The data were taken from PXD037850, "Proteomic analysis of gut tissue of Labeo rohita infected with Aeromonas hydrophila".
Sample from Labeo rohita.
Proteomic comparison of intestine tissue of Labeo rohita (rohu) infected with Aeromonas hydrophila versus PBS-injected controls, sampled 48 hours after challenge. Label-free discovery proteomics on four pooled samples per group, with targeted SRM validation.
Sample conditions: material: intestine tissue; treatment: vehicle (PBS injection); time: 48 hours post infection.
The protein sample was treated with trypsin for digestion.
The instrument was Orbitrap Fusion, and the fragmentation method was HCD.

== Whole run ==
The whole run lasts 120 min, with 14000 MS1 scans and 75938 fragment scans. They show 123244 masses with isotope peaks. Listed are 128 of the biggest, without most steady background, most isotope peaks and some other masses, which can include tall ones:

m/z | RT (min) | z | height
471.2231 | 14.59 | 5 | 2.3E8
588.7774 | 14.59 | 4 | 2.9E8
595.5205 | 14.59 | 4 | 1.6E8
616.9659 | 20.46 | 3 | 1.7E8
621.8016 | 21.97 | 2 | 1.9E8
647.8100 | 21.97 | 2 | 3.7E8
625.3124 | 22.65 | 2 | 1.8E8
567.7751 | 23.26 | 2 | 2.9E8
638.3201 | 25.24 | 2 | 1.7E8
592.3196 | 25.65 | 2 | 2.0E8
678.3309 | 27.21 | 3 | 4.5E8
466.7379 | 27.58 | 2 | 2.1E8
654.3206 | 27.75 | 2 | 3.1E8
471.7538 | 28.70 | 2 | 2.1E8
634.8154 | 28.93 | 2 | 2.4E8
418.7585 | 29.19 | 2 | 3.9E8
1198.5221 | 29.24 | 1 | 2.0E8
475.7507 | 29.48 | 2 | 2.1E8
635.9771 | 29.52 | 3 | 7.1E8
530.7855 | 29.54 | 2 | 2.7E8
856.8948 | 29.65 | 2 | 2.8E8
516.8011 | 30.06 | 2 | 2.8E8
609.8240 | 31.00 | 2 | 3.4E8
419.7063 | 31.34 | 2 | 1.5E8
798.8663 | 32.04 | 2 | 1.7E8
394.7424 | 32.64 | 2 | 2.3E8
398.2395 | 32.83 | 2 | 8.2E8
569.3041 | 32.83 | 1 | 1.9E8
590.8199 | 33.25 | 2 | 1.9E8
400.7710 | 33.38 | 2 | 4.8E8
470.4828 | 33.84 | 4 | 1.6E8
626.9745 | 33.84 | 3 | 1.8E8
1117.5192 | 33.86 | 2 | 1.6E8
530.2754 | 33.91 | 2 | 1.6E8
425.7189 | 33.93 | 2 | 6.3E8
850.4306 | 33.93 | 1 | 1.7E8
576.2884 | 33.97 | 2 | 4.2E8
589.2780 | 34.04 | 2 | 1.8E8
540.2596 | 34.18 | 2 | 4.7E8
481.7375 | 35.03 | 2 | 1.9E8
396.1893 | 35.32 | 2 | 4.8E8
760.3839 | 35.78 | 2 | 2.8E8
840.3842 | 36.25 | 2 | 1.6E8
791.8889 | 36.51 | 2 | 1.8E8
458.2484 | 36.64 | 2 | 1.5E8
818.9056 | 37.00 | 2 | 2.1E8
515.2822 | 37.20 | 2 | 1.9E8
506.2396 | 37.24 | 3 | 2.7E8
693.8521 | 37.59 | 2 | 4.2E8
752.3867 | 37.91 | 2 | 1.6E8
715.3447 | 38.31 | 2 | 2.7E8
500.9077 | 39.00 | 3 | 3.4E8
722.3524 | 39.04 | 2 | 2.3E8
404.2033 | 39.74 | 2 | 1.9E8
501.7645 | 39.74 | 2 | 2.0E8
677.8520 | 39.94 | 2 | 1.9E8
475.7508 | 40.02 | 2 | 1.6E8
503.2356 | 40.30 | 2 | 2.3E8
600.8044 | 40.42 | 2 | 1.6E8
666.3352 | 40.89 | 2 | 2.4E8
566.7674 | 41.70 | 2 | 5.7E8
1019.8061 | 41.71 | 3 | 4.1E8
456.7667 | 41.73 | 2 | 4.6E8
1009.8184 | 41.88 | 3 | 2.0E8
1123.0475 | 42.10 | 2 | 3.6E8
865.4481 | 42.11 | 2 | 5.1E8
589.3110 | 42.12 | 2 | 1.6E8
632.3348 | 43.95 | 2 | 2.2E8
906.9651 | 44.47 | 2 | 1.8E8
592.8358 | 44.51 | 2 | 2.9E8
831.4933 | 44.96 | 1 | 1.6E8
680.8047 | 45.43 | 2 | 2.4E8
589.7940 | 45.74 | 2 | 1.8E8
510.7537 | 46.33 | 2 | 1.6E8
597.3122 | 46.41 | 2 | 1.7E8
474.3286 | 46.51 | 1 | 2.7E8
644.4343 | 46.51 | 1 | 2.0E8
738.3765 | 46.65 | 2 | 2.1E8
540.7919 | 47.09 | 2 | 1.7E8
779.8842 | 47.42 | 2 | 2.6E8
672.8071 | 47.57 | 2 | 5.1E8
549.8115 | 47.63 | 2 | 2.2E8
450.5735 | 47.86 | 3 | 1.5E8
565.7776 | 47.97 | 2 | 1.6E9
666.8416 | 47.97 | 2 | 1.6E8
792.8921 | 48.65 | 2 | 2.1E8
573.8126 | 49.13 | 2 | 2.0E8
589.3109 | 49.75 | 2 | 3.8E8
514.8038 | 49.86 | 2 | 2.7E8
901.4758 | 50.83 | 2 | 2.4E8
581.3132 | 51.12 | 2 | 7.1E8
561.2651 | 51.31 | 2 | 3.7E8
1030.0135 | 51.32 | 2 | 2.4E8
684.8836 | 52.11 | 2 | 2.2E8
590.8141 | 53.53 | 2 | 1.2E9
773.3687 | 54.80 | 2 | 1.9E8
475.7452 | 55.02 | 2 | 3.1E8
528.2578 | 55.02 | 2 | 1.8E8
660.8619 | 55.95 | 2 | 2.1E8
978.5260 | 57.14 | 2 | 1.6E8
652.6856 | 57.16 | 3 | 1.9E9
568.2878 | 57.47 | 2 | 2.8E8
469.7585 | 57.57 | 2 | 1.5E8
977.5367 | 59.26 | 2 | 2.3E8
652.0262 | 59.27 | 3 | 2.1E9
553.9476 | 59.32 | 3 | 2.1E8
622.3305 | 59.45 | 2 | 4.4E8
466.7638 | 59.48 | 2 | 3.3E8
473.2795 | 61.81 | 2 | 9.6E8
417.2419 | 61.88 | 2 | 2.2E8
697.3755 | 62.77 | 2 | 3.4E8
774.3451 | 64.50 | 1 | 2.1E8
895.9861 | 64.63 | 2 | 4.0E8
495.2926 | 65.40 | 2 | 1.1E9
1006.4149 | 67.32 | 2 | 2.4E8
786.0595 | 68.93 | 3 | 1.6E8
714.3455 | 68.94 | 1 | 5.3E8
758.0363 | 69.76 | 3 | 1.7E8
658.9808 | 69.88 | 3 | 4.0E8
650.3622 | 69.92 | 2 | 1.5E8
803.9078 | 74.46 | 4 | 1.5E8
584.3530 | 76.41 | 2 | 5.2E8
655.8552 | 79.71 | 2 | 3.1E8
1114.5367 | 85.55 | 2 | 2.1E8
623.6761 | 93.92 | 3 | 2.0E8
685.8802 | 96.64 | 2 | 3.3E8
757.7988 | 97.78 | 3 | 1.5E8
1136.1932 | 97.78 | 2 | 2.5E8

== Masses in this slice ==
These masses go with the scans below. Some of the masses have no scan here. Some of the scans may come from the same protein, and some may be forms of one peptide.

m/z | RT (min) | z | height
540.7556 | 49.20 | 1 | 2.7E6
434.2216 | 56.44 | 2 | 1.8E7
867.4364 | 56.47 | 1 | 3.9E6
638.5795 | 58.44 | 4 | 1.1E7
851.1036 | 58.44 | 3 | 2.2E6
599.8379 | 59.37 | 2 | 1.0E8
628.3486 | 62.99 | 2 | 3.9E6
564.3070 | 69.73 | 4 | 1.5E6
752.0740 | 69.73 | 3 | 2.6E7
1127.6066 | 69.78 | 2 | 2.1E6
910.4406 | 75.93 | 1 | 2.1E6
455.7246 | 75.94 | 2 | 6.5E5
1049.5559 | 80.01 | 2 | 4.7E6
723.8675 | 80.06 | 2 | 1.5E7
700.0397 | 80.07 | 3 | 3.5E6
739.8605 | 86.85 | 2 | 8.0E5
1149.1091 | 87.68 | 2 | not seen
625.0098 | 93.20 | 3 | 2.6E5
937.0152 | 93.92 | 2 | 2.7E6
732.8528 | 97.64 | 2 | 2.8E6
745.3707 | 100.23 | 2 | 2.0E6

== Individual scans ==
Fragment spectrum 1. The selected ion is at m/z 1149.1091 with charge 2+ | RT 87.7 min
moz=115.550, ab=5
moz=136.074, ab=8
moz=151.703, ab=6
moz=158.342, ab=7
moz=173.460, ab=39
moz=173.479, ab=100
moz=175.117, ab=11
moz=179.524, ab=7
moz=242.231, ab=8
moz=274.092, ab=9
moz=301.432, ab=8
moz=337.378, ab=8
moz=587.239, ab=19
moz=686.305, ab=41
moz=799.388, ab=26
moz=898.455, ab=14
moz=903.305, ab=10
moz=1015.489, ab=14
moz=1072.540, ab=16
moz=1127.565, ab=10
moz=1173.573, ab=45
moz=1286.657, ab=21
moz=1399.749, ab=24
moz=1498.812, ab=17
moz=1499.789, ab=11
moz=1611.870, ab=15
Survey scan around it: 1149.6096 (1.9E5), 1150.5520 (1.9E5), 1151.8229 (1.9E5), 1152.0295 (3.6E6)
Assigned peaks:
m/z 175.117: y(1)+ +R
m/z 1072.540: y(10)+
m/z 1173.573: y(11)+ +T
m/z 1286.657: y(12)+ +I
m/z 1399.749: y(13)+ +L
m/z 1498.812: y(14)+ +V
m/z 587.239: b(5)+
m/z 686.305: b(6)+ +V
m/z 799.388: b(7)+ +L
m/z 898.455: b(8)+ +V
Possible peptides:
  (carb)-EGTQQVLVLITGGPSQDEVKR, probability 40%
Source protein: Collagen alpha-3(VI) chain-like protein (ROHU_018803, A0A498NB91), if the peptide is right

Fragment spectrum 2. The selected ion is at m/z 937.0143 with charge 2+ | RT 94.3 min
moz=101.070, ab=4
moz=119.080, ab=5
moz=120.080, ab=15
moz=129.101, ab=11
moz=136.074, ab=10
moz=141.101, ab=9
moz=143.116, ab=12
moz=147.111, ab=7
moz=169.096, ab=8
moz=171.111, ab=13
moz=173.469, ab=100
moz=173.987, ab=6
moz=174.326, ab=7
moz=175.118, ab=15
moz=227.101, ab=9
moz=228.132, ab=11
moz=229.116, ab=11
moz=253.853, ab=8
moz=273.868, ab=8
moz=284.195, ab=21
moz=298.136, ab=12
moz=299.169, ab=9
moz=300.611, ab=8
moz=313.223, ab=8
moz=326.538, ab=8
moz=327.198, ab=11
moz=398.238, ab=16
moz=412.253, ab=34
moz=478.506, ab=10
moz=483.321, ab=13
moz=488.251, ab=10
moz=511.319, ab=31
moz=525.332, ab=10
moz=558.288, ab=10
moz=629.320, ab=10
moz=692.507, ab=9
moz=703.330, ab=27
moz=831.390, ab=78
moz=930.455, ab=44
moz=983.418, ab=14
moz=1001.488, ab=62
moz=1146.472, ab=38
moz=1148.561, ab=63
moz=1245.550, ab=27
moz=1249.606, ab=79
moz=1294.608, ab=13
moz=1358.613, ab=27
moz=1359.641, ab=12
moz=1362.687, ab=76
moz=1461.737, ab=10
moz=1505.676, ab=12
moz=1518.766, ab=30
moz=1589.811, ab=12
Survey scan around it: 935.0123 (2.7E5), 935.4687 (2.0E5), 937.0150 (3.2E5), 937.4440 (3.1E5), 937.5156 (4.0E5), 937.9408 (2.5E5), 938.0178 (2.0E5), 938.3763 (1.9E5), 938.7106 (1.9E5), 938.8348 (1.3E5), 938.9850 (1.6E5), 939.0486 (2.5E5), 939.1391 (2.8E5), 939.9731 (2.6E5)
Assigned peaks:
m/z 175.118: y(1)+ +R
m/z 703.330: y(6)+
m/z 831.390: y(8)+ +GA
m/z 930.455: y(9)+ +V
m/z 1001.488: y(10)+ +A
m/z 1148.561: y(11)+ +F
m/z 1249.606: y(12)+ +T
m/z 1362.687: y(13)+ +L
m/z 1461.737: y(14)+ +V
m/z 1518.766: y(15)+ +G
m/z 1589.811: y(16)+ +A
m/z 171.111: b(2)+ +VA
m/z 284.195: b(3)+ +L
m/z 412.253: b(5)+ +AG
m/z 511.319: b(6)+ +V
m/z 143.116: a(2)+
m/z 483.321: a(6)+
m/z 228.132: internal QV
m/z 229.116: internal VE
m/z 299.169: internal AVGA
m/z 101.070: imm. Q
m/z 120.080: imm. F
Possible peptides:
  VALAGVLTFAVGAGQVEDR, probability 99%
Source protein: Collagen alpha-3(VI) chain-like protein (ROHU_018803, A0A498NB91)
Likely interfering peptide: APEAFLVYC(cam)EIDSFGR (2+), giving b(2)+ 169.096, b(3)+ 298.136, b(6)+ 629.320, y(8)+ 983.418, y(9)+ 1146.472, y(10)+ 1245.550

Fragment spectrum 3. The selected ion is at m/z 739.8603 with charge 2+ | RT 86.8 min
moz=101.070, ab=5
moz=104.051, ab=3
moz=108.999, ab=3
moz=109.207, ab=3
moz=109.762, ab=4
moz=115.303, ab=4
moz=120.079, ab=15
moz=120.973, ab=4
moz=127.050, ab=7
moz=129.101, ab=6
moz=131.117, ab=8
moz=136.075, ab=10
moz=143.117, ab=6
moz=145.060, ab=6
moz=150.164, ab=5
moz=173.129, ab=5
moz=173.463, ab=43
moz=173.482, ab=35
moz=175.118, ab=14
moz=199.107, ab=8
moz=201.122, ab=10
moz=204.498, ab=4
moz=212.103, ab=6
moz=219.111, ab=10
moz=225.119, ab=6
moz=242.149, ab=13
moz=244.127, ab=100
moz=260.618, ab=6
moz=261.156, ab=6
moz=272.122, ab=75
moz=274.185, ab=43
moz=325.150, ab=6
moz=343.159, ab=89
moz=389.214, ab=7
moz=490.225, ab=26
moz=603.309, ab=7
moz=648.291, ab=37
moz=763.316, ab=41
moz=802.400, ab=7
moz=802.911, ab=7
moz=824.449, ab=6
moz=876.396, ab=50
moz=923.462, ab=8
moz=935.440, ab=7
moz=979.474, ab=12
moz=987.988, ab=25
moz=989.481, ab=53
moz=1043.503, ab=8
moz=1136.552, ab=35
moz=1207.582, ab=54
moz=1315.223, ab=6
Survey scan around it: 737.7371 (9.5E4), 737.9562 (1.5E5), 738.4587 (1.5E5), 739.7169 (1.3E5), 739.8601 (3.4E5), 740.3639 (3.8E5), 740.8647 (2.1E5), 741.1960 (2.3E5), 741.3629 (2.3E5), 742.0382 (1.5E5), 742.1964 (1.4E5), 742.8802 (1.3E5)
Assigned peaks:
m/z 175.118: y(1)+ +R
m/z 274.185: y(2)+ +V
m/z 389.214: y(3)+ +D
m/z 648.291: y(6)+ +GSD
m/z 763.316: y(7)+ +D
m/z 876.396: y(8)+ +I
m/z 989.481: y(9)+ +L
m/z 1136.552: y(10)+ +F
m/z 1207.582: y(11)+ +A
m/z 272.122: b(2)+ +(cam)-DV
m/z 343.159: b(3)+ +A
m/z 490.225: b(4)+ +F
m/z 603.309: b(5)+ +L
m/z 325.150: b(3)-H2O+
m/z 145.060: a(1)+
m/z 244.127: a(2)+
m/z 219.111: internal AF
m/z 261.156: internal FL
m/z 120.079: imm. F
Possible peptides:
  (cam)-DVAFLIDGSDDVR, probability 50%
  D(cam)VAFLIDGSDDVR, probability 15%
The peaks do not settle the modification site.
Source protein: Collagen alpha-3(VI) chain-like protein (ROHU_018803, A0A498NB91), if the peptide is right

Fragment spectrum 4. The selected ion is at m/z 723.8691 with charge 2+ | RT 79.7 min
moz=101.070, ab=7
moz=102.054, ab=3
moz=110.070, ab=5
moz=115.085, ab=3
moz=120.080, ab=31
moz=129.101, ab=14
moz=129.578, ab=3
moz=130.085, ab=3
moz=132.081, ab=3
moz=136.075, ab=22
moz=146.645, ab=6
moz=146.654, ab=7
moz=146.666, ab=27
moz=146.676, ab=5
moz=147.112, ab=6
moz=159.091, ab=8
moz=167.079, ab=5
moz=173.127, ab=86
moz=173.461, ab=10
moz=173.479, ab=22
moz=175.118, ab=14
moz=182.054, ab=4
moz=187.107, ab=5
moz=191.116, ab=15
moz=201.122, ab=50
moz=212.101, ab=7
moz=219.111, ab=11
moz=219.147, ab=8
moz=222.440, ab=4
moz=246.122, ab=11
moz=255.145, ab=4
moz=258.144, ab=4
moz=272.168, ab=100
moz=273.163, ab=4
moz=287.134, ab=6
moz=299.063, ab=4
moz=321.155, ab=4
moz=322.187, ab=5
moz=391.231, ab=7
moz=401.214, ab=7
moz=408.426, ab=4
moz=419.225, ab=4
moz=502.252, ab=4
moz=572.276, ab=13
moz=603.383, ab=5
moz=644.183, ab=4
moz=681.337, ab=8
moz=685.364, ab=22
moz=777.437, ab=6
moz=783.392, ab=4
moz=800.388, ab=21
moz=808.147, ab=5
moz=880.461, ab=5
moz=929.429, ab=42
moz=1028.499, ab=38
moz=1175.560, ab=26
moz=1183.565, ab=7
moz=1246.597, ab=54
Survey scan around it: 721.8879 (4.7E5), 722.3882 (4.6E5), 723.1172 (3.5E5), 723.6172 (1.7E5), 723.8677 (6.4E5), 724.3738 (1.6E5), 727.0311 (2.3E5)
Assigned peaks:
m/z 175.118: y(1)+ +R
m/z 572.276: y(4)+ +AYY
m/z 685.364: y(5)+ +L
m/z 800.388: y(6)+ +D
m/z 929.429: y(7)+ +E
m/z 1028.499: y(8)+ +V
m/z 1175.560: y(9)+ +F
m/z 1246.597: y(10)+ +A
m/z 201.122: b(2)+ +TV
m/z 419.225: b(4)+ +AF
m/z 321.155: y(2)-NH3+
m/z 401.214: b(4)-H2O+
m/z 173.127: a(2)+
m/z 391.231: a(4)+
m/z 191.116: internal AF-CO
m/z 219.111: internal AF
m/z 102.054: imm. E
m/z 120.080: imm. F
m/z 136.075: imm. Y
Possible peptides:
  TVAFVEDLAYYR, probability 99%
Source protein: Collagen alpha-3(VI) chain-like protein (ROHU_018803, A0A498NB91)

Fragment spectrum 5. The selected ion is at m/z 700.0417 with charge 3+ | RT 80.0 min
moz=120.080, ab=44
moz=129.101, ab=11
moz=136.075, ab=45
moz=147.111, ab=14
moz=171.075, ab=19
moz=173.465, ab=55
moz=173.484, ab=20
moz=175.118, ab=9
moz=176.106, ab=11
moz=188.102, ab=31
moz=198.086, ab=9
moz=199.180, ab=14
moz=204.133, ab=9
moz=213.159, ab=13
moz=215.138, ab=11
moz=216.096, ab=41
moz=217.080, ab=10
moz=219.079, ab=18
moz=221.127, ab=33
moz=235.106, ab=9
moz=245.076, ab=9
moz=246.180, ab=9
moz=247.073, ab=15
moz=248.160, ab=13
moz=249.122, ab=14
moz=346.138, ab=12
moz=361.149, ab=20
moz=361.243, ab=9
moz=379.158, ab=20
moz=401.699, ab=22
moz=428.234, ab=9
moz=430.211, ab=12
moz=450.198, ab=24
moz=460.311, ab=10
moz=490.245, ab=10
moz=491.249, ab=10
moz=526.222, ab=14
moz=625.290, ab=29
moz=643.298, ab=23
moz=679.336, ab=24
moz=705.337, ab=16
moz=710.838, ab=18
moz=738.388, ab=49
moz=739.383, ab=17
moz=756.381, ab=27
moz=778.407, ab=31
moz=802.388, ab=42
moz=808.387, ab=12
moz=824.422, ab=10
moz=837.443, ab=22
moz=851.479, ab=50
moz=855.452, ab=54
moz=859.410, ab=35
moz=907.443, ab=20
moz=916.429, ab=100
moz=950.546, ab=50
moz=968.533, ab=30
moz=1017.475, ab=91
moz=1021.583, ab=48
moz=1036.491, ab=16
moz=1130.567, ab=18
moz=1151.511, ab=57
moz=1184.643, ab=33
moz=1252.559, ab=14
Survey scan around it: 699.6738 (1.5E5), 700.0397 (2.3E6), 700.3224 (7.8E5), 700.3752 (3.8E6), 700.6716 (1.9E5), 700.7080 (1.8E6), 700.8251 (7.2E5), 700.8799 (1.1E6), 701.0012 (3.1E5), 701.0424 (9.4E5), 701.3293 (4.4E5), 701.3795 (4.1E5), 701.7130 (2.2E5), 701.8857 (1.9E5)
Assigned peaks:
m/z 147.111: y(1)+ +K
m/z 246.180: y(2)+ +V
m/z 490.245: y(4)+ +DE
m/z 705.337: y(6)+ +SQ
m/z 802.388: y(7)+ +P
m/z 401.699: y(7)++
m/z 859.410: y(8)+ +G
m/z 430.211: y(8)++
m/z 916.429: y(9)+ +G
m/z 1017.475: y(10)+ +T
m/z 1130.567: y(11)+ +I
m/z 643.298: b(6)+
m/z 756.381: b(7)+ +L
m/z 855.452: b(8)+ +V
m/z 968.533: b(9)+ +L
m/z 129.101: y(1)-H2O+
m/z 526.222: b(5)-H2O+
m/z 625.290: b(6)-H2O+
m/z 837.443: b(8)-H2O+
m/z 213.159: internal VL
m/z 215.138: internal IT
m/z 217.080: internal DE-CO
m/z 245.076: internal DE
Possible peptides:
  EGTQQVLVLITGGPSQDEVK, probability 99%
Source protein: Collagen alpha-3(VI) chain-like protein (ROHU_018803, A0A498NB91)
Likely interfering peptide: NTYAVLYDVITK (2+), giving b(2)+ 216.096, y(2)+ 248.160, y(3)+ 361.243, b(3)+ 379.158, b(4)+ 450.198, y(4)+ 460.311, y(7)+ 851.479, y(8)+ 950.546, y(9)+ 1021.583, y(10)+ 1184.643

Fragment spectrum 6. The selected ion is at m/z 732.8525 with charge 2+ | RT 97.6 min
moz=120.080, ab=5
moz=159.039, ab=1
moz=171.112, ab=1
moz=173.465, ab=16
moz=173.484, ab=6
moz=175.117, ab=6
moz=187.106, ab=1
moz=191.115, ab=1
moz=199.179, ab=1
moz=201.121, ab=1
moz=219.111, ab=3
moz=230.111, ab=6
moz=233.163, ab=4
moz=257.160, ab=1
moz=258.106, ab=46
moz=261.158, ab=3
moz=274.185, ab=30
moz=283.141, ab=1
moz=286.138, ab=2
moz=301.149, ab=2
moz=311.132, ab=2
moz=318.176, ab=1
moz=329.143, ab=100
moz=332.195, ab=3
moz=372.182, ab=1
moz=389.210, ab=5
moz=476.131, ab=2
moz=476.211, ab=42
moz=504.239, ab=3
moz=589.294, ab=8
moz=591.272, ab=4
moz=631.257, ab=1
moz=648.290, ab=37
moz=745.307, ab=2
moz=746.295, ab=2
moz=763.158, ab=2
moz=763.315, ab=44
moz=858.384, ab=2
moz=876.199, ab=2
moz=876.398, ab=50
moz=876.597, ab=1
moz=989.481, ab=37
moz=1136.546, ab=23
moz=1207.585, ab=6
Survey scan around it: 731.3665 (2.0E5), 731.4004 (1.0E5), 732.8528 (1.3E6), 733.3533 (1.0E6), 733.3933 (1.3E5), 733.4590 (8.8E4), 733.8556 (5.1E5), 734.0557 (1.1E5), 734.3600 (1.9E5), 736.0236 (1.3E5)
Assigned peaks:
m/z 175.117: y(1)+ +R
m/z 274.185: y(2)+ +V
m/z 389.210: y(3)+ +D
m/z 504.239: y(4)+ +D
m/z 591.272: y(5)+ +S
m/z 648.290: y(6)+ +G
m/z 763.315: y(7)+ +D
m/z 876.398: y(8)+ +I
m/z 989.481: y(9)+ +L
m/z 1136.546: y(10)+ +F
m/z 1207.585: y(11)+ +A
m/z 159.039: b(1)+ +(carb)-D
m/z 258.106: b(2)+ +V
m/z 329.143: b(3)+ +A
m/z 476.211: b(4)+ +F
m/z 589.294: b(5)+ +L
m/z 257.160: y(2)-NH3+
m/z 372.182: y(3)-NH3+
m/z 631.257: y(6)-NH3+
m/z 745.307: y(7)-H2O+
m/z 746.295: y(7)-NH3+
m/z 858.384: y(8)-H2O+
m/z 311.132: b(3)-H2O+
m/z 230.111: a(2)+
m/z 301.149: a(3)+
m/z 171.112: internal VA
m/z 191.115: internal AF-CO
m/z 219.111: internal AF
m/z 233.163: internal FL-CO
m/z 261.158: internal FL
m/z 286.138: internal IDG
m/z 318.176: internal VAF
m/z 332.195: internal AFL
m/z 120.080: imm. F
Possible peptides:
  (carb)-DVAFLIDGSDDVR, probability 90%
Source protein: Collagen alpha-3(VI) chain-like protein (ROHU_018803, A0A498NB91)

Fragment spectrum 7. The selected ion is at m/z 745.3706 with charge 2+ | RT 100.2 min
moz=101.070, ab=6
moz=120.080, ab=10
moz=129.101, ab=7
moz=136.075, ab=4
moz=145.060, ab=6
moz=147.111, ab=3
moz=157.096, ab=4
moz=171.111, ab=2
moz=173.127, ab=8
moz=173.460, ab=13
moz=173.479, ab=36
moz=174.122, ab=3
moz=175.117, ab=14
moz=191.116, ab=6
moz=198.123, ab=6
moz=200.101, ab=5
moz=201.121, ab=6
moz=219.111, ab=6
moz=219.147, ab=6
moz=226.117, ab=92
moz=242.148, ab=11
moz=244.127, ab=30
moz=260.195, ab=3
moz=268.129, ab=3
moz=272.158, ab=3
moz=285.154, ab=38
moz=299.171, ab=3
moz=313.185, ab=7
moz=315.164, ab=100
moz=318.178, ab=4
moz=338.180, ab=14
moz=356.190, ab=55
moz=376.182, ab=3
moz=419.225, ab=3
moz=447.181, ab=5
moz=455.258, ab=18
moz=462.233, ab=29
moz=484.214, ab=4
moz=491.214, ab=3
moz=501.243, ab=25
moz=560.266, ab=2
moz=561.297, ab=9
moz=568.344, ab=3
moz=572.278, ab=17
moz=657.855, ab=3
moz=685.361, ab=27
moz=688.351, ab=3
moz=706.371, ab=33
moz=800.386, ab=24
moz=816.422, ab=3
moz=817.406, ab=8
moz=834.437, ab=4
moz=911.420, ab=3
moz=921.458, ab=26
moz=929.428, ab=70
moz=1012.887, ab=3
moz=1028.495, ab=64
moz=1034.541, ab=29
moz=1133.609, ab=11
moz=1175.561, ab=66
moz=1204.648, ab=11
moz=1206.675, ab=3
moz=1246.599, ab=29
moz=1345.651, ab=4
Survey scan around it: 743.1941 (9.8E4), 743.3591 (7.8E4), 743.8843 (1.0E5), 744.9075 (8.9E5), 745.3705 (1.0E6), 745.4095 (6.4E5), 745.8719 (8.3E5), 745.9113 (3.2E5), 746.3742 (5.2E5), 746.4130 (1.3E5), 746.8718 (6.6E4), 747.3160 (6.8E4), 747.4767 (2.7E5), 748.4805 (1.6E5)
Relative to scan 4, the neutral mass is about 43.00 Da heavier. Recurring here: that scan's y(1)+, y(4)+, y(5)+, y(6)+, y(7)+, y(8)+, y(9)+ and y(10)+. Shifted by that mass: that scan's b(2)+ to 244.127, b(4)+ to 462.233.
Assigned peaks:
m/z 175.117: y(1)+ +R
m/z 338.180: y(2)+ +Y
m/z 501.243: y(3)+ +Y
m/z 572.278: y(4)+ +A
m/z 685.361: y(5)+ +L
m/z 800.386: y(6)+ +D
m/z 929.428: y(7)+ +E
m/z 1028.495: y(8)+ +V
m/z 1175.561: y(9)+ +F
m/z 1246.599: y(10)+ +A
m/z 145.060: b(1)+ +(carb)-T
m/z 244.127: b(2)+ +V
m/z 315.164: b(3)+ +A
m/z 462.233: b(4)+ +F
m/z 561.297: b(5)+ +V
m/z 484.214: y(3)-NH3+
m/z 911.420: y(7)-H2O+
m/z 226.117: b(2)-H2O+
m/z 171.111: internal VA
m/z 191.116: internal AF-CO
m/z 219.111: internal AF
m/z 318.178: internal VAF
m/z 376.182: internal FVE
m/z 120.080: imm. F
m/z 136.075: imm. Y
Possible peptides:
  (carb)-TVAFVEDLAYYR, probability 90%
Source protein: Collagen alpha-3(VI) chain-like protein (ROHU_018803, A0A498NB91)

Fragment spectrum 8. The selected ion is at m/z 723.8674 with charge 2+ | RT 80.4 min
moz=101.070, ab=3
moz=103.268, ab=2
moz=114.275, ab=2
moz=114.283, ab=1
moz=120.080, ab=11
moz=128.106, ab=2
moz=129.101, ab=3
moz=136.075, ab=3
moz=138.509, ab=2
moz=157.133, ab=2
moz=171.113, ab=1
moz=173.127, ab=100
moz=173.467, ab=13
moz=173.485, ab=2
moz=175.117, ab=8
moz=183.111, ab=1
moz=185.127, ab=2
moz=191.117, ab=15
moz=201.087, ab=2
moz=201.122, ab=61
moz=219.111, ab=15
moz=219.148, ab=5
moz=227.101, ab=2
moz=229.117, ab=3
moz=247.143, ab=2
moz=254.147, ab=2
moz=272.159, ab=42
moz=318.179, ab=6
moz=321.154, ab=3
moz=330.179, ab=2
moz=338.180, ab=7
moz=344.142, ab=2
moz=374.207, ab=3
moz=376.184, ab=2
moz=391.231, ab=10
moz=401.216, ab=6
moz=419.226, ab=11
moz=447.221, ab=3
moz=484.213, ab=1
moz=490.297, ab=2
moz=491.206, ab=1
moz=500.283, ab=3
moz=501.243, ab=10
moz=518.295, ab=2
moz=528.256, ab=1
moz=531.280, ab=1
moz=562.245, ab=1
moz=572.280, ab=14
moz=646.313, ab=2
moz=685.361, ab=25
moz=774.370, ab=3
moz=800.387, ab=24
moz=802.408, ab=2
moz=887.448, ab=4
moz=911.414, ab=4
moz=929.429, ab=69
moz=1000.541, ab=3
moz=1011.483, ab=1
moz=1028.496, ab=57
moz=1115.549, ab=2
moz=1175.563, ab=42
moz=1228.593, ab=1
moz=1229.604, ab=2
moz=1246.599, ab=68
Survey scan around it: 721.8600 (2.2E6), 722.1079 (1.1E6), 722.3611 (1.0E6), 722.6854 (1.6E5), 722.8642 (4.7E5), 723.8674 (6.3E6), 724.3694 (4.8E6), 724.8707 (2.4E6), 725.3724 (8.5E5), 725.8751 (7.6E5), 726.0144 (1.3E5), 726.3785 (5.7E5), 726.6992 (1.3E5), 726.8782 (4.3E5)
Same precursor as scan 4. The peaks in common include that scan's y(1)+, y(4)+, y(5)+, y(6)+, y(7)+, y(8)+, y(9)+ and y(10)+.
Assigned peaks:
m/z 175.117: y(1)+ +R
m/z 338.180: y(2)+ +Y
m/z 501.243: y(3)+ +Y
m/z 572.280: y(4)+ +A
m/z 685.361: y(5)+ +L
m/z 800.387: y(6)+ +D
m/z 929.429: y(7)+ +E
m/z 1028.496: y(8)+ +V
m/z 1175.563: y(9)+ +F
m/z 1246.599: y(10)+ +A
m/z 201.122: b(2)+ +TV
m/z 272.159: b(3)+ +A
m/z 419.226: b(4)+ +F
m/z 518.295: b(5)+ +V
m/z 321.154: y(2)-NH3+
m/z 484.213: y(3)-NH3+
m/z 911.414: y(7)-H2O+
m/z 1228.593: y(10)-H2O+
m/z 183.111: b(2)-H2O+
m/z 254.147: b(3)-H2O+
m/z 401.216: b(4)-H2O+
m/z 500.283: b(5)-H2O+
m/z 173.127: a(2)+
m/z 391.231: a(4)+
m/z 490.297: a(5)+
m/z 157.133: internal LA-CO
m/z 171.113: internal VA
m/z 185.127: internal LA
m/z 191.117: internal AF-CO
m/z 219.111: internal AF
m/z 219.148: internal FV-CO
m/z 229.117: internal VE
m/z 247.143: internal FV
m/z 318.179: internal VAF
m/z 344.142: internal VED
m/z 376.184: internal FVE
m/z 447.221: internal AFVE
m/z 120.080: imm. F
m/z 136.075: imm. Y
m/z 1229.604: y(10)-H2O+ M+1
Possible peptides:
  TVAFVEDLAYYR, probability 99%
Source protein: Collagen alpha-3(VI) chain-like protein (ROHU_018803, A0A498NB91)

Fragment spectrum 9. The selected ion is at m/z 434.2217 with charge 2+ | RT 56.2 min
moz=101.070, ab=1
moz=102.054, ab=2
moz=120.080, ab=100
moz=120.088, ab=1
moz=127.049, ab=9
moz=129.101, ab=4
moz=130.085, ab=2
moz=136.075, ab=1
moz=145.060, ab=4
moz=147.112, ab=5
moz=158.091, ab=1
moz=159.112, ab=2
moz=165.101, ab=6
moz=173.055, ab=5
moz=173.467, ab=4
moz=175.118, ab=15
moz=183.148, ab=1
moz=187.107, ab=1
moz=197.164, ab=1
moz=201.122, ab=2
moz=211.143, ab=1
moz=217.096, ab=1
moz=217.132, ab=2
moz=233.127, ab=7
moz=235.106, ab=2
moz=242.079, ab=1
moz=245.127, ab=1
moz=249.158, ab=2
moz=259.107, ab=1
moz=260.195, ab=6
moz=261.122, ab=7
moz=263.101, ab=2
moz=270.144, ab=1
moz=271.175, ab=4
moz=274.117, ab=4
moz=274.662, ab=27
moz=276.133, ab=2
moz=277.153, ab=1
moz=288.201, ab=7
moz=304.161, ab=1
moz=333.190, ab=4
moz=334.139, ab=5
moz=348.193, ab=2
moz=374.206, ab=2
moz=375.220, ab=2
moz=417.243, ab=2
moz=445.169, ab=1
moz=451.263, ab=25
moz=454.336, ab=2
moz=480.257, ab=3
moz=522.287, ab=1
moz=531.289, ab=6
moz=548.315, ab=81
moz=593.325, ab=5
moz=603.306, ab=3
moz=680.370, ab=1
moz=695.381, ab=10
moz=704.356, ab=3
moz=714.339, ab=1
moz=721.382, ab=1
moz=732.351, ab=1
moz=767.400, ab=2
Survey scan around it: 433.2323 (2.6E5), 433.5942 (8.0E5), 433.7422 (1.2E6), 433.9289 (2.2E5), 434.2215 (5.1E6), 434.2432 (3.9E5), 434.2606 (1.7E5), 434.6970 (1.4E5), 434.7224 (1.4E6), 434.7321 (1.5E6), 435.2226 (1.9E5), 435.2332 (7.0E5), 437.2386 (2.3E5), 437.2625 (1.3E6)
Assigned peaks:
m/z 175.118: y(1)+ +R
m/z 288.201: y(2)+ +I
m/z 451.263: y(3)+ +Y
m/z 548.315: y(4)+ +P
m/z 274.662: y(4)++
m/z 695.381: y(5)+ +F
m/z 348.193: y(5)++
m/z 173.055: b(2)+ +GD
m/z 158.091: y(1)-NH3+
m/z 271.175: y(2)-NH3+
m/z 531.289: y(4)-NH3+
m/z 145.060: a(2)+
m/z 217.132: internal FP-CO
m/z 233.127: internal PY-CO
m/z 235.106: internal DF-CO
m/z 245.127: internal FP
m/z 249.158: internal YI-CO
m/z 261.122: internal PY
m/z 263.101: internal DF
m/z 277.153: internal YI
m/z 374.206: internal PYI
m/z 120.080: imm. F
m/z 136.075: imm. Y
Possible peptides:
  GDFPYIR, probability 99%
Source protein: Collagen alpha-3(VI) chain-like protein (ROHU_018803, A0A498NB91)

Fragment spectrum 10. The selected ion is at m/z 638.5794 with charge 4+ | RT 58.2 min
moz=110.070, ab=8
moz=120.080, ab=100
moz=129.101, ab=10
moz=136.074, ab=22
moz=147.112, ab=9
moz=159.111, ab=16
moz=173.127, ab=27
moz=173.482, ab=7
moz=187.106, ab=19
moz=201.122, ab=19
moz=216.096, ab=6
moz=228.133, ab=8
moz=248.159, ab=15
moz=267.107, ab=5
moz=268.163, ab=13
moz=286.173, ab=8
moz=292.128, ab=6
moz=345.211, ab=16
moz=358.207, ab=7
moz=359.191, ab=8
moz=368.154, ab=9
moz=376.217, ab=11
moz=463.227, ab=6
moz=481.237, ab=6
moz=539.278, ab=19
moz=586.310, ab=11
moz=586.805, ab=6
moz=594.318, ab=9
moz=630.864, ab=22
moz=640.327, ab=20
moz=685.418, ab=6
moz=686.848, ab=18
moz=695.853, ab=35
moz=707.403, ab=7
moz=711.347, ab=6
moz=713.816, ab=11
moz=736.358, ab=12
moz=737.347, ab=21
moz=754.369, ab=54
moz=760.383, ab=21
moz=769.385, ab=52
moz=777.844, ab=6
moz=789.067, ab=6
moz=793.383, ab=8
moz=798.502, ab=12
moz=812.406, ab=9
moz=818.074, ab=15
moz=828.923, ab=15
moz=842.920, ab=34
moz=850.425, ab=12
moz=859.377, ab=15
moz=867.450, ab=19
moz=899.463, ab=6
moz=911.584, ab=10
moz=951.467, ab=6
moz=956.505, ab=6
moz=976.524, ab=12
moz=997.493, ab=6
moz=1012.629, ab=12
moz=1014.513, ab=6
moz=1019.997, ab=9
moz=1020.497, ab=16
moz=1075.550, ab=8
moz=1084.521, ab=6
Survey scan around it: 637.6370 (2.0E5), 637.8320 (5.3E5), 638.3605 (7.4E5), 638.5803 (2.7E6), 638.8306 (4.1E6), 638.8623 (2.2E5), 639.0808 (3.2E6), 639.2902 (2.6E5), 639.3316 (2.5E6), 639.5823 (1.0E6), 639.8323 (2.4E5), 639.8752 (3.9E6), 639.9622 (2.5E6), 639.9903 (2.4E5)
Assigned peaks:
m/z 147.112: y(1)+ +K
m/z 248.159: y(2)+ +T
m/z 376.217: y(3)+ +Q
m/z 539.278: y(4)+ +Y
m/z 640.327: y(5)+ +T
m/z 754.369: y(6)+ +N
m/z 867.450: y(7)+ +L
m/z 1014.513: y(8)+ +F
m/z 951.467: y(16)++
m/z 1019.997: y(17)++ +H
m/z 789.067: y(20)+++ +VVQ
m/z 818.074: y(21)+++ +S
m/z 187.106: b(2)+ +VS
m/z 286.173: b(3)+ +V
m/z 695.853: b(13)++
m/z 769.385: b(14)++ +F
m/z 842.920: b(15)++ +F
m/z 899.463: b(16)++ +L
m/z 129.101: y(1)-H2O+
m/z 358.207: y(3)-H2O+
m/z 359.191: y(3)-NH3+
m/z 736.358: y(6)-H2O+
m/z 737.347: y(6)-NH3+
m/z 850.425: y(7)-NH3+
m/z 997.493: y(8)-NH3+
m/z 268.163: b(3)-H2O+
m/z 686.848: b(13)-H2O++
m/z 760.383: b(14)-H2O++
m/z 159.111: a(2)+
m/z 216.096: internal NT
m/z 228.133: internal VQ
m/z 292.128: internal YQ
m/z 110.070: imm. H
m/z 120.080: imm. F
m/z 136.074: imm. Y
m/z 1020.497: y(17)++ M+1
Possible peptides:
  VSVVQHSERPSPSFFLNTYQTK, probability 99%
Source protein: Collagen alpha-3(VI) chain-like protein (ROHU_018803, A0A498NB91)

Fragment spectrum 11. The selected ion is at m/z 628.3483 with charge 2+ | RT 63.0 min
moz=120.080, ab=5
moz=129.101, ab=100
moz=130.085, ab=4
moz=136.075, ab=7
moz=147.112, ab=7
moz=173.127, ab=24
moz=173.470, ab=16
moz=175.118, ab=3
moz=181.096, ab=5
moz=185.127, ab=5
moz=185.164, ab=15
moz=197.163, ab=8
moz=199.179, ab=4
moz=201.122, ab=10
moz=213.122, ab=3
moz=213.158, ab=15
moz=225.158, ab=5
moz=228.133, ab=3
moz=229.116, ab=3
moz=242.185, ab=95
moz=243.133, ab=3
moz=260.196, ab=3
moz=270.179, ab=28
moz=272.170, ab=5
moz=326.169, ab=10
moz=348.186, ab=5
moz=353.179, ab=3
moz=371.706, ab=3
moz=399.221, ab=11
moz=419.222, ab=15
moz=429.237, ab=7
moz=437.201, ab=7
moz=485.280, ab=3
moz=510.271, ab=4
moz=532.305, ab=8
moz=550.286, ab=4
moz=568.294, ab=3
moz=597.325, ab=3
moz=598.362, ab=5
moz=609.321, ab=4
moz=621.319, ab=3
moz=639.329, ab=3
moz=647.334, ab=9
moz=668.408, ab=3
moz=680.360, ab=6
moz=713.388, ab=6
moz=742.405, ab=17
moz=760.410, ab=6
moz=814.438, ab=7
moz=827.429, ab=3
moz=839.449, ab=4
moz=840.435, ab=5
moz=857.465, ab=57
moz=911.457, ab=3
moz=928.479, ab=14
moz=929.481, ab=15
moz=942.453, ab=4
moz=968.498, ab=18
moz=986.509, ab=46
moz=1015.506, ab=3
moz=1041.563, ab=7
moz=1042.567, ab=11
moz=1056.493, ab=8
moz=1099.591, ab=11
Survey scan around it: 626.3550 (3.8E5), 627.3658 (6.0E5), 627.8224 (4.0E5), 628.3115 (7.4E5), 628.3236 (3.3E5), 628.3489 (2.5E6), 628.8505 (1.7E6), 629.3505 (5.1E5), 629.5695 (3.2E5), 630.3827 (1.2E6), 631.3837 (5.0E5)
Assigned peaks:
m/z 147.112: y(1)+ +K
m/z 348.186: y(3)+ +SN
m/z 419.222: y(4)+ +A
m/z 532.305: y(5)+ +I
m/z 647.334: y(6)+ +D
m/z 760.410: y(7)+ +L
m/z 857.465: y(8)+ +P
m/z 429.237: y(8)++
m/z 986.509: y(9)+ +E
m/z 1099.591: y(10)+ +I
m/z 270.179: b(2)+ +(cam)-VI
m/z 399.221: b(3)+ +E
m/z 130.085: y(1)-NH3+
m/z 742.405: y(7)-H2O+
m/z 371.706: y(7)-H2O++
m/z 839.449: y(8)-H2O+
m/z 840.435: y(8)-NH3+
m/z 968.498: y(9)-H2O+
m/z 129.101: a(1)+
m/z 242.185: a(2)+
m/z 185.127: internal IA
m/z 201.122: internal LD-CO
m/z 229.116: internal LD
m/z 243.133: internal IE
m/z 326.169: internal PLD
m/z 597.325: internal PLDIAS
Possible peptides:
  (cam)-VIEPLDIASNK, probability 80%
Source protein: Collagen alpha-3(VI) chain-like protein (ROHU_018803, A0A498NB91), if the peptide is right

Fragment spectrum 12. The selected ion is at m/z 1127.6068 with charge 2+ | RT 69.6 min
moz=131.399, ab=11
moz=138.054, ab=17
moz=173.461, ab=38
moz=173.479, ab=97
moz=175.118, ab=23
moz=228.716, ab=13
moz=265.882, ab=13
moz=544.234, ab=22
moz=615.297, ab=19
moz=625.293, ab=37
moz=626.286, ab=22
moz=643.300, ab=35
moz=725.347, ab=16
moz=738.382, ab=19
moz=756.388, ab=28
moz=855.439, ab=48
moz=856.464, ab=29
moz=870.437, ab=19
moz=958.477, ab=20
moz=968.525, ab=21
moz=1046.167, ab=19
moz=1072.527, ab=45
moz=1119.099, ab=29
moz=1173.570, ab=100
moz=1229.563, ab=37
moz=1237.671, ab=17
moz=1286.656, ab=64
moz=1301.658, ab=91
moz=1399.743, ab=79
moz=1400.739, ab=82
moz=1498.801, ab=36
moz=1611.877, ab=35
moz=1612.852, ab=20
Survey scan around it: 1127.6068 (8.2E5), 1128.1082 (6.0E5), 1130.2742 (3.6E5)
Against scan 5, the neutral mass is about 156.10 Da heavier. The peaks in common include scan 5's b(6)+, b(7)+, b(8)+ and b(9)+. Moved by the same mass: that scan's y(7)+ to 958.477 (y(8)+ here), y(9)+ to 1072.527 (y(10)+ here), y(10)+ to 1173.570 (y(11)+ here), y(11)+ to 1286.656 (y(12)+ here).
Assigned peaks:
m/z 175.118: y(1)+ +R
m/z 958.477: y(8)+
m/z 1072.527: y(10)+ +GG
m/z 1173.570: y(11)+ +T
m/z 1286.656: y(12)+ +I
m/z 1399.743: y(13)+ +L
m/z 1498.801: y(14)+ +V
m/z 1611.877: y(15)+ +L
m/z 544.234: b(5)+
m/z 643.300: b(6)+ +V
m/z 756.388: b(7)+ +L
m/z 855.439: b(8)+ +V
m/z 968.525: b(9)+ +L
m/z 625.293: b(6)-H2O+
m/z 626.286: b(6)-NH3+
m/z 738.382: b(7)-H2O+
m/z 1119.099: parent-NH3++
m/z 1400.739: y(13)+ M+1
Possible peptides:
  EGTQQVLVLITGGPSQDEVKR, probability 90%
Source protein: Collagen alpha-3(VI) chain-like protein (ROHU_018803, A0A498NB91)

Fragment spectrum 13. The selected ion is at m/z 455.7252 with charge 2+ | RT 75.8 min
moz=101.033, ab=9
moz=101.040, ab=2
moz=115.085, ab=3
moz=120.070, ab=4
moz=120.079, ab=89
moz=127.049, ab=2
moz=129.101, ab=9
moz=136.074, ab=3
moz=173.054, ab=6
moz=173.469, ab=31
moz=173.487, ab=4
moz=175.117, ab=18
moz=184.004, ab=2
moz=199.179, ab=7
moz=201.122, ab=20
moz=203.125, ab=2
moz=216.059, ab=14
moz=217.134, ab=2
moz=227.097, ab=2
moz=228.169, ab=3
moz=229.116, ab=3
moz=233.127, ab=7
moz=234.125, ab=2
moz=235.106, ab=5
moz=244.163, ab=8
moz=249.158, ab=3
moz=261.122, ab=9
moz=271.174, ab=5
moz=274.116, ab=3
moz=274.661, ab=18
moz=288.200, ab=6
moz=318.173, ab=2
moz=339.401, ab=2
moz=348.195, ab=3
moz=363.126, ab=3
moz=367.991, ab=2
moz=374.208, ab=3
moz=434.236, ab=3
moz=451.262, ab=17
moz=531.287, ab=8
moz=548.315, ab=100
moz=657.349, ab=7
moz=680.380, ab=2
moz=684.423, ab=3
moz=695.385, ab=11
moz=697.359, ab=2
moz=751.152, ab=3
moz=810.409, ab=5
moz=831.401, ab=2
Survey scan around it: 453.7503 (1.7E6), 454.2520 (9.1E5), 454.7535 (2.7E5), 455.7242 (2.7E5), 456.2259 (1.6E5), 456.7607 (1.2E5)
Relative to scan 9, the neutral mass is about 43.01 Da heavier. Recurring here: scan 9's y(1)+, y(2)+, y(3)+, y(4)+, y(4)++, y(5)+ and y(5)++. Shifted by that mass: scan 9's b(2)+ to 216.059.
Assigned peaks:
m/z 175.117: y(1)+ +R
m/z 288.200: y(2)+ +I
m/z 451.262: y(3)+ +Y
m/z 548.315: y(4)+ +P
m/z 274.661: y(4)++
m/z 695.385: y(5)+ +F
m/z 348.195: y(5)++
m/z 810.409: y(6)+ +D
m/z 101.033: b(1)+ +(carb)-G
m/z 216.059: b(2)+ +D
m/z 363.126: b(3)+ +F
m/z 271.174: y(2)-NH3+
m/z 434.236: y(3)-NH3+
m/z 531.287: y(4)-NH3+
m/z 233.127: internal PY-CO
m/z 261.122: internal PY
m/z 120.079: imm. F
m/z 136.074: imm. Y
Possible peptides:
  (carb)-GDFPYIR, probability 90%
Source protein: Collagen alpha-3(VI) chain-like protein (ROHU_018803, A0A498NB91)

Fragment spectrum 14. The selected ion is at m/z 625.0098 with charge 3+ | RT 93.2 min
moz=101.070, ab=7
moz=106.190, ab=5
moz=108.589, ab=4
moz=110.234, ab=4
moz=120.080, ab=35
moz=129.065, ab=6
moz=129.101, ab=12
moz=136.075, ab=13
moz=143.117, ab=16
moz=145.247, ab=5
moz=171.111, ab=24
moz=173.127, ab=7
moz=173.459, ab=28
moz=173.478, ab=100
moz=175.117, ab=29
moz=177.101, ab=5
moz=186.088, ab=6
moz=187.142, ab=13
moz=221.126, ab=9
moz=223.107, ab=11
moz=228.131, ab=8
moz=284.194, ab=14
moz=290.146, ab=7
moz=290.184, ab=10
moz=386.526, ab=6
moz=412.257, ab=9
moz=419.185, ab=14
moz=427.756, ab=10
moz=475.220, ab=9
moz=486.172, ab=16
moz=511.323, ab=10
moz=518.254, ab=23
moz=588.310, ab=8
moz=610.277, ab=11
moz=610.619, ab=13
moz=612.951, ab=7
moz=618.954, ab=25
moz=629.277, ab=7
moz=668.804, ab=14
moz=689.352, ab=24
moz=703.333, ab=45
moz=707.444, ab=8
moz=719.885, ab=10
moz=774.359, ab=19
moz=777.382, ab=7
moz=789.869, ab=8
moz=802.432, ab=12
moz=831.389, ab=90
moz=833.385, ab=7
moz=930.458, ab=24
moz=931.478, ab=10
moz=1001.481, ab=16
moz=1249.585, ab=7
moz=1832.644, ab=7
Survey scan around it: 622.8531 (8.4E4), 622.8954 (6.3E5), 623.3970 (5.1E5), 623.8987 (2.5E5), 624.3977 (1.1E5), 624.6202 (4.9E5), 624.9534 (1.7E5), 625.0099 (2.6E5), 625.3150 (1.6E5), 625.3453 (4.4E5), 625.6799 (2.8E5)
Same neutral mass as scan 2, at another charge. Recurring here: scan 2's b(3)+, b(5)+, b(6)+, y(1)+, y(6)+, y(8)+, y(9)+ and y(10)+.
Assigned peaks:
m/z 175.117: y(1)+ +R
m/z 290.146: y(2)+ +D
m/z 419.185: y(3)+ +E
m/z 518.254: y(4)+ +V
m/z 703.333: y(6)+ +GQ
m/z 774.359: y(7)+ +A
m/z 831.389: y(8)+ +G
m/z 930.458: y(9)+ +V
m/z 1001.481: y(10)+ +A
m/z 171.111: b(2)+ +VA
m/z 284.194: b(3)+ +L
m/z 412.257: b(5)+ +AG
m/z 511.323: b(6)+ +V
m/z 629.277: y(5)-NH3+
m/z 707.444: b(8)-H2O+
m/z 143.117: a(2)+
m/z 129.065: internal AG
m/z 186.088: internal GQ
m/z 228.131: internal QV
m/z 101.070: imm. Q
m/z 120.080: imm. F
Possible peptides:
  VALAGVLTFAVGAGQVEDR, probability 99%
Source protein: Collagen alpha-3(VI) chain-like protein (ROHU_018803, A0A498NB91)

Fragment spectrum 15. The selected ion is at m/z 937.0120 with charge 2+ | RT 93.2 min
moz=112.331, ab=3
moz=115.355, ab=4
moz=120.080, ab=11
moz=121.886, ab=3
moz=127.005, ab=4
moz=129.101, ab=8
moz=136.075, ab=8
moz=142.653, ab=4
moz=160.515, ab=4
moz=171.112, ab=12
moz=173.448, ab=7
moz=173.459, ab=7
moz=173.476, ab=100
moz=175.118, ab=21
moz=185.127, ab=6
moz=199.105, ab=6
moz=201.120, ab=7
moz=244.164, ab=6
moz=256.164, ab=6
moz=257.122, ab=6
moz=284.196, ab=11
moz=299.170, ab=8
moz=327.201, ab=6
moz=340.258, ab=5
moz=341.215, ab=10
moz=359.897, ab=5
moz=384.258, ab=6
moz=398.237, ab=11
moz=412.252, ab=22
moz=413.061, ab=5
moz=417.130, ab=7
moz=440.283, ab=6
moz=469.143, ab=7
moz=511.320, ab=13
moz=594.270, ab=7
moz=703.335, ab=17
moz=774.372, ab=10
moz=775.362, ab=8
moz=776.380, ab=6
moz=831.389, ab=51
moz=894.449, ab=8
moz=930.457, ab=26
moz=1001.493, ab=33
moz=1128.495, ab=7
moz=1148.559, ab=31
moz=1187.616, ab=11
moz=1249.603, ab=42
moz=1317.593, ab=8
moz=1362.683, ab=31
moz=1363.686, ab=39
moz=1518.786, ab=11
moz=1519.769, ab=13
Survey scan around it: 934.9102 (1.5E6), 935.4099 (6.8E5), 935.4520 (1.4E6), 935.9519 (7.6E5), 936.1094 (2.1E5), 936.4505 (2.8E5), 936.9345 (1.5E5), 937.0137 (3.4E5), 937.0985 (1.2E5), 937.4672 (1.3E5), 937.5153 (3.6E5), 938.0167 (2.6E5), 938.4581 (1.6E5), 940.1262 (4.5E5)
Same neutral mass as scan 14, in a different charge state and at about the same time. Recurring here: that scan's b(5)+, b(6)+, y(1)+, y(6)+, y(7)+, y(8)+, y(9)+ and y(10)+.
Assigned peaks:
m/z 175.118: y(1)+ +R
m/z 703.335: y(6)+
m/z 774.372: y(7)+ +A
m/z 831.389: y(8)+ +G
m/z 930.457: y(9)+ +V
m/z 1001.493: y(10)+ +A
m/z 1148.559: y(11)+ +F
m/z 1249.603: y(12)+ +T
m/z 1362.683: y(13)+ +L
m/z 1518.786: y(15)+ +GV
m/z 171.112: b(2)+ +VA
m/z 284.196: b(3)+ +L
m/z 412.252: b(5)+ +AG
m/z 511.320: b(6)+ +V
m/z 384.258: a(5)+
m/z 185.127: internal AL
m/z 256.164: internal ALA
m/z 257.122: internal AGQ
m/z 299.170: internal AVGA
m/z 341.215: internal LAGV
m/z 120.080: imm. F
m/z 1363.686: y(13)+ M+1
Possible peptides:
  VALAGVLTFAVGAGQVEDR, probability 99%
Source protein: Collagen alpha-3(VI) chain-like protein (ROHU_018803, A0A498NB91)

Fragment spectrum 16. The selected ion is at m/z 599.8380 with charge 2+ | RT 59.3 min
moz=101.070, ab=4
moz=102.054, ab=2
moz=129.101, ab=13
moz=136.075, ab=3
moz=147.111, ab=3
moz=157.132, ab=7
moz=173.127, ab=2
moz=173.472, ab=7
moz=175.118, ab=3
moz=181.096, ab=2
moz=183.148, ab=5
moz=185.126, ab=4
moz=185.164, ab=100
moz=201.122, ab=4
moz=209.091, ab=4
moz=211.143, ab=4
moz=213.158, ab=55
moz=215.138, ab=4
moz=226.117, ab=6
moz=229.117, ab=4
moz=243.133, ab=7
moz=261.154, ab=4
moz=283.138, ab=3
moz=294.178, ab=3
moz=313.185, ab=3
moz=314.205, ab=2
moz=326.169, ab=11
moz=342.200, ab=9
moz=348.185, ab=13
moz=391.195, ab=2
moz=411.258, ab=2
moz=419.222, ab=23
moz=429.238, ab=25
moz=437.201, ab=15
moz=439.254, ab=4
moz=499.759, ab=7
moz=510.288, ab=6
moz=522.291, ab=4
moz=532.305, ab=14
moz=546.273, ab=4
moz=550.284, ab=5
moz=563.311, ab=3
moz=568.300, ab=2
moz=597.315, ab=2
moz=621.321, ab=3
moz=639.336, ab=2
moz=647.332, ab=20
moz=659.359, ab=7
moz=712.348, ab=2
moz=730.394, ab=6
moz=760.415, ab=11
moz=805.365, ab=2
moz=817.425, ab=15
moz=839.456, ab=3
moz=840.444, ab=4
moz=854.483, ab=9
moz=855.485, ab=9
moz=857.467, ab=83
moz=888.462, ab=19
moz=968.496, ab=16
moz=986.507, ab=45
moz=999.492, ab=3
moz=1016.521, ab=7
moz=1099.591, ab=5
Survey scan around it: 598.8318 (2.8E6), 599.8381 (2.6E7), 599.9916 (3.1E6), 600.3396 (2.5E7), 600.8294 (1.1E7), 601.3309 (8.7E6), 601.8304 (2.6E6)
Assigned peaks:
m/z 147.111: y(1)+ +K
m/z 261.154: y(2)+ +N
m/z 348.185: y(3)+ +S
m/z 419.222: y(4)+ +A
m/z 532.305: y(5)+ +I
m/z 647.332: y(6)+ +D
m/z 760.415: y(7)+ +L
m/z 857.467: y(8)+ +P
m/z 429.238: y(8)++
m/z 986.507: y(9)+ +E
m/z 1099.591: y(10)+ +I
m/z 213.158: b(2)+ +VI
m/z 342.200: b(3)+ +E
m/z 439.254: b(4)+ +P
m/z 129.101: y(1)-H2O+
m/z 839.456: y(8)-H2O+
m/z 840.444: y(8)-NH3+
m/z 968.496: y(9)-H2O+
m/z 185.164: a(2)+
m/z 314.205: a(3)+
m/z 411.258: a(4)+
m/z 183.148: internal PL-CO
m/z 201.122: internal LD-CO
m/z 211.143: internal PL
m/z 215.138: internal IE-CO
m/z 229.117: internal LD
m/z 243.133: internal IE
m/z 326.169: internal PLD
m/z 510.288: internal PLDIA
m/z 102.054: imm. E
Possible peptides:
  VIEPLDIASNK, probability 99%
Source protein: Collagen alpha-3(VI) chain-like protein (ROHU_018803, A0A498NB91)
Likely interfering peptide: ALQASALNAWR (2+), giving y(1)+ 175.118, b(2)+ 185.126, b(3)+ 313.185, y(4)+ 546.273, y(5)+ 659.359, y(6)+ 730.394, y(7)+ 817.425, y(8)+ 888.462, y(9)+ 1016.521

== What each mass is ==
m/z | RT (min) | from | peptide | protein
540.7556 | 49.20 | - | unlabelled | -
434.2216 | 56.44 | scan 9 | GDFPYIR | Collagen alpha-3(VI) chain-like protein (A0A498NB91)
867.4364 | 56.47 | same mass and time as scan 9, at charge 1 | GDFPYIR | Collagen alpha-3(VI) chain-like protein (A0A498NB91)
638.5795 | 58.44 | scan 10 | VSVVQHSERPSPSFFLNTYQTK | Collagen alpha-3(VI) chain-like protein (A0A498NB91)
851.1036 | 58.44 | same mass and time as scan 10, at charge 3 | VSVVQHSERPSPSFFLNTYQTK | Collagen alpha-3(VI) chain-like protein (A0A498NB91)
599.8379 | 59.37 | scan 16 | VIEPLDIASNK | Collagen alpha-3(VI) chain-like protein (A0A498NB91)
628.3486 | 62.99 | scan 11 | (cam)-VIEPLDIASNK (uncertain) | Collagen alpha-3(VI) chain-like protein (A0A498NB91), if the peptide is right
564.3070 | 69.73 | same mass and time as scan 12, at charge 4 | EGTQQVLVLITGGPSQDEVKR | Collagen alpha-3(VI) chain-like protein (A0A498NB91)
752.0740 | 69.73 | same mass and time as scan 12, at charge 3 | EGTQQVLVLITGGPSQDEVKR | Collagen alpha-3(VI) chain-like protein (A0A498NB91)
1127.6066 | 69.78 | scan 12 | EGTQQVLVLITGGPSQDEVKR | Collagen alpha-3(VI) chain-like protein (A0A498NB91)
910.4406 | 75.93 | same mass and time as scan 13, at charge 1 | (carb)-GDFPYIR | Collagen alpha-3(VI) chain-like protein (A0A498NB91)
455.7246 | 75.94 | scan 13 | (carb)-GDFPYIR | Collagen alpha-3(VI) chain-like protein (A0A498NB91)
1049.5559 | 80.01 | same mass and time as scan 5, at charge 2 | EGTQQVLVLITGGPSQDEVK | Collagen alpha-3(VI) chain-like protein (A0A498NB91)
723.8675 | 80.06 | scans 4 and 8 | TVAFVEDLAYYR | Collagen alpha-3(VI) chain-like protein (A0A498NB91)
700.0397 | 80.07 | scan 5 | EGTQQVLVLITGGPSQDEVK | Collagen alpha-3(VI) chain-like protein (A0A498NB91)
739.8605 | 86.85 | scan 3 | (cam)-DVAFLIDGSDDVR (only a guess) | Collagen alpha-3(VI) chain-like protein (A0A498NB91), if the peptide is right
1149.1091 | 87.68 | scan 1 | (carb)-EGTQQVLVLITGGPSQDEVKR (only a guess) | Collagen alpha-3(VI) chain-like protein (A0A498NB91), if the peptide is right
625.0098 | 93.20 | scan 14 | VALAGVLTFAVGAGQVEDR | Collagen alpha-3(VI) chain-like protein (A0A498NB91)
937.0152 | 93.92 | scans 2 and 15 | VALAGVLTFAVGAGQVEDR | Collagen alpha-3(VI) chain-like protein (A0A498NB91)
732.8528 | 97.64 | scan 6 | (carb)-DVAFLIDGSDDVR | Collagen alpha-3(VI) chain-like protein (A0A498NB91)
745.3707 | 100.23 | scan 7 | (carb)-TVAFVEDLAYYR | Collagen alpha-3(VI) chain-like protein (A0A498NB91)

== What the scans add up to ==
- Scans 2, 4, 5, 6, 7, 8, 9, 10, 12, 13, 14, 15 and 16: 8 peptides of Collagen alpha-3(VI) chain-like protein (ROHU_018803, A0A498NB91). These scans cover residues 540-560, 565-583, 587-598, 639-658, 664-674 and 677-698 of its 4941 residues. Scans 1, 3 and 11 may belong here too.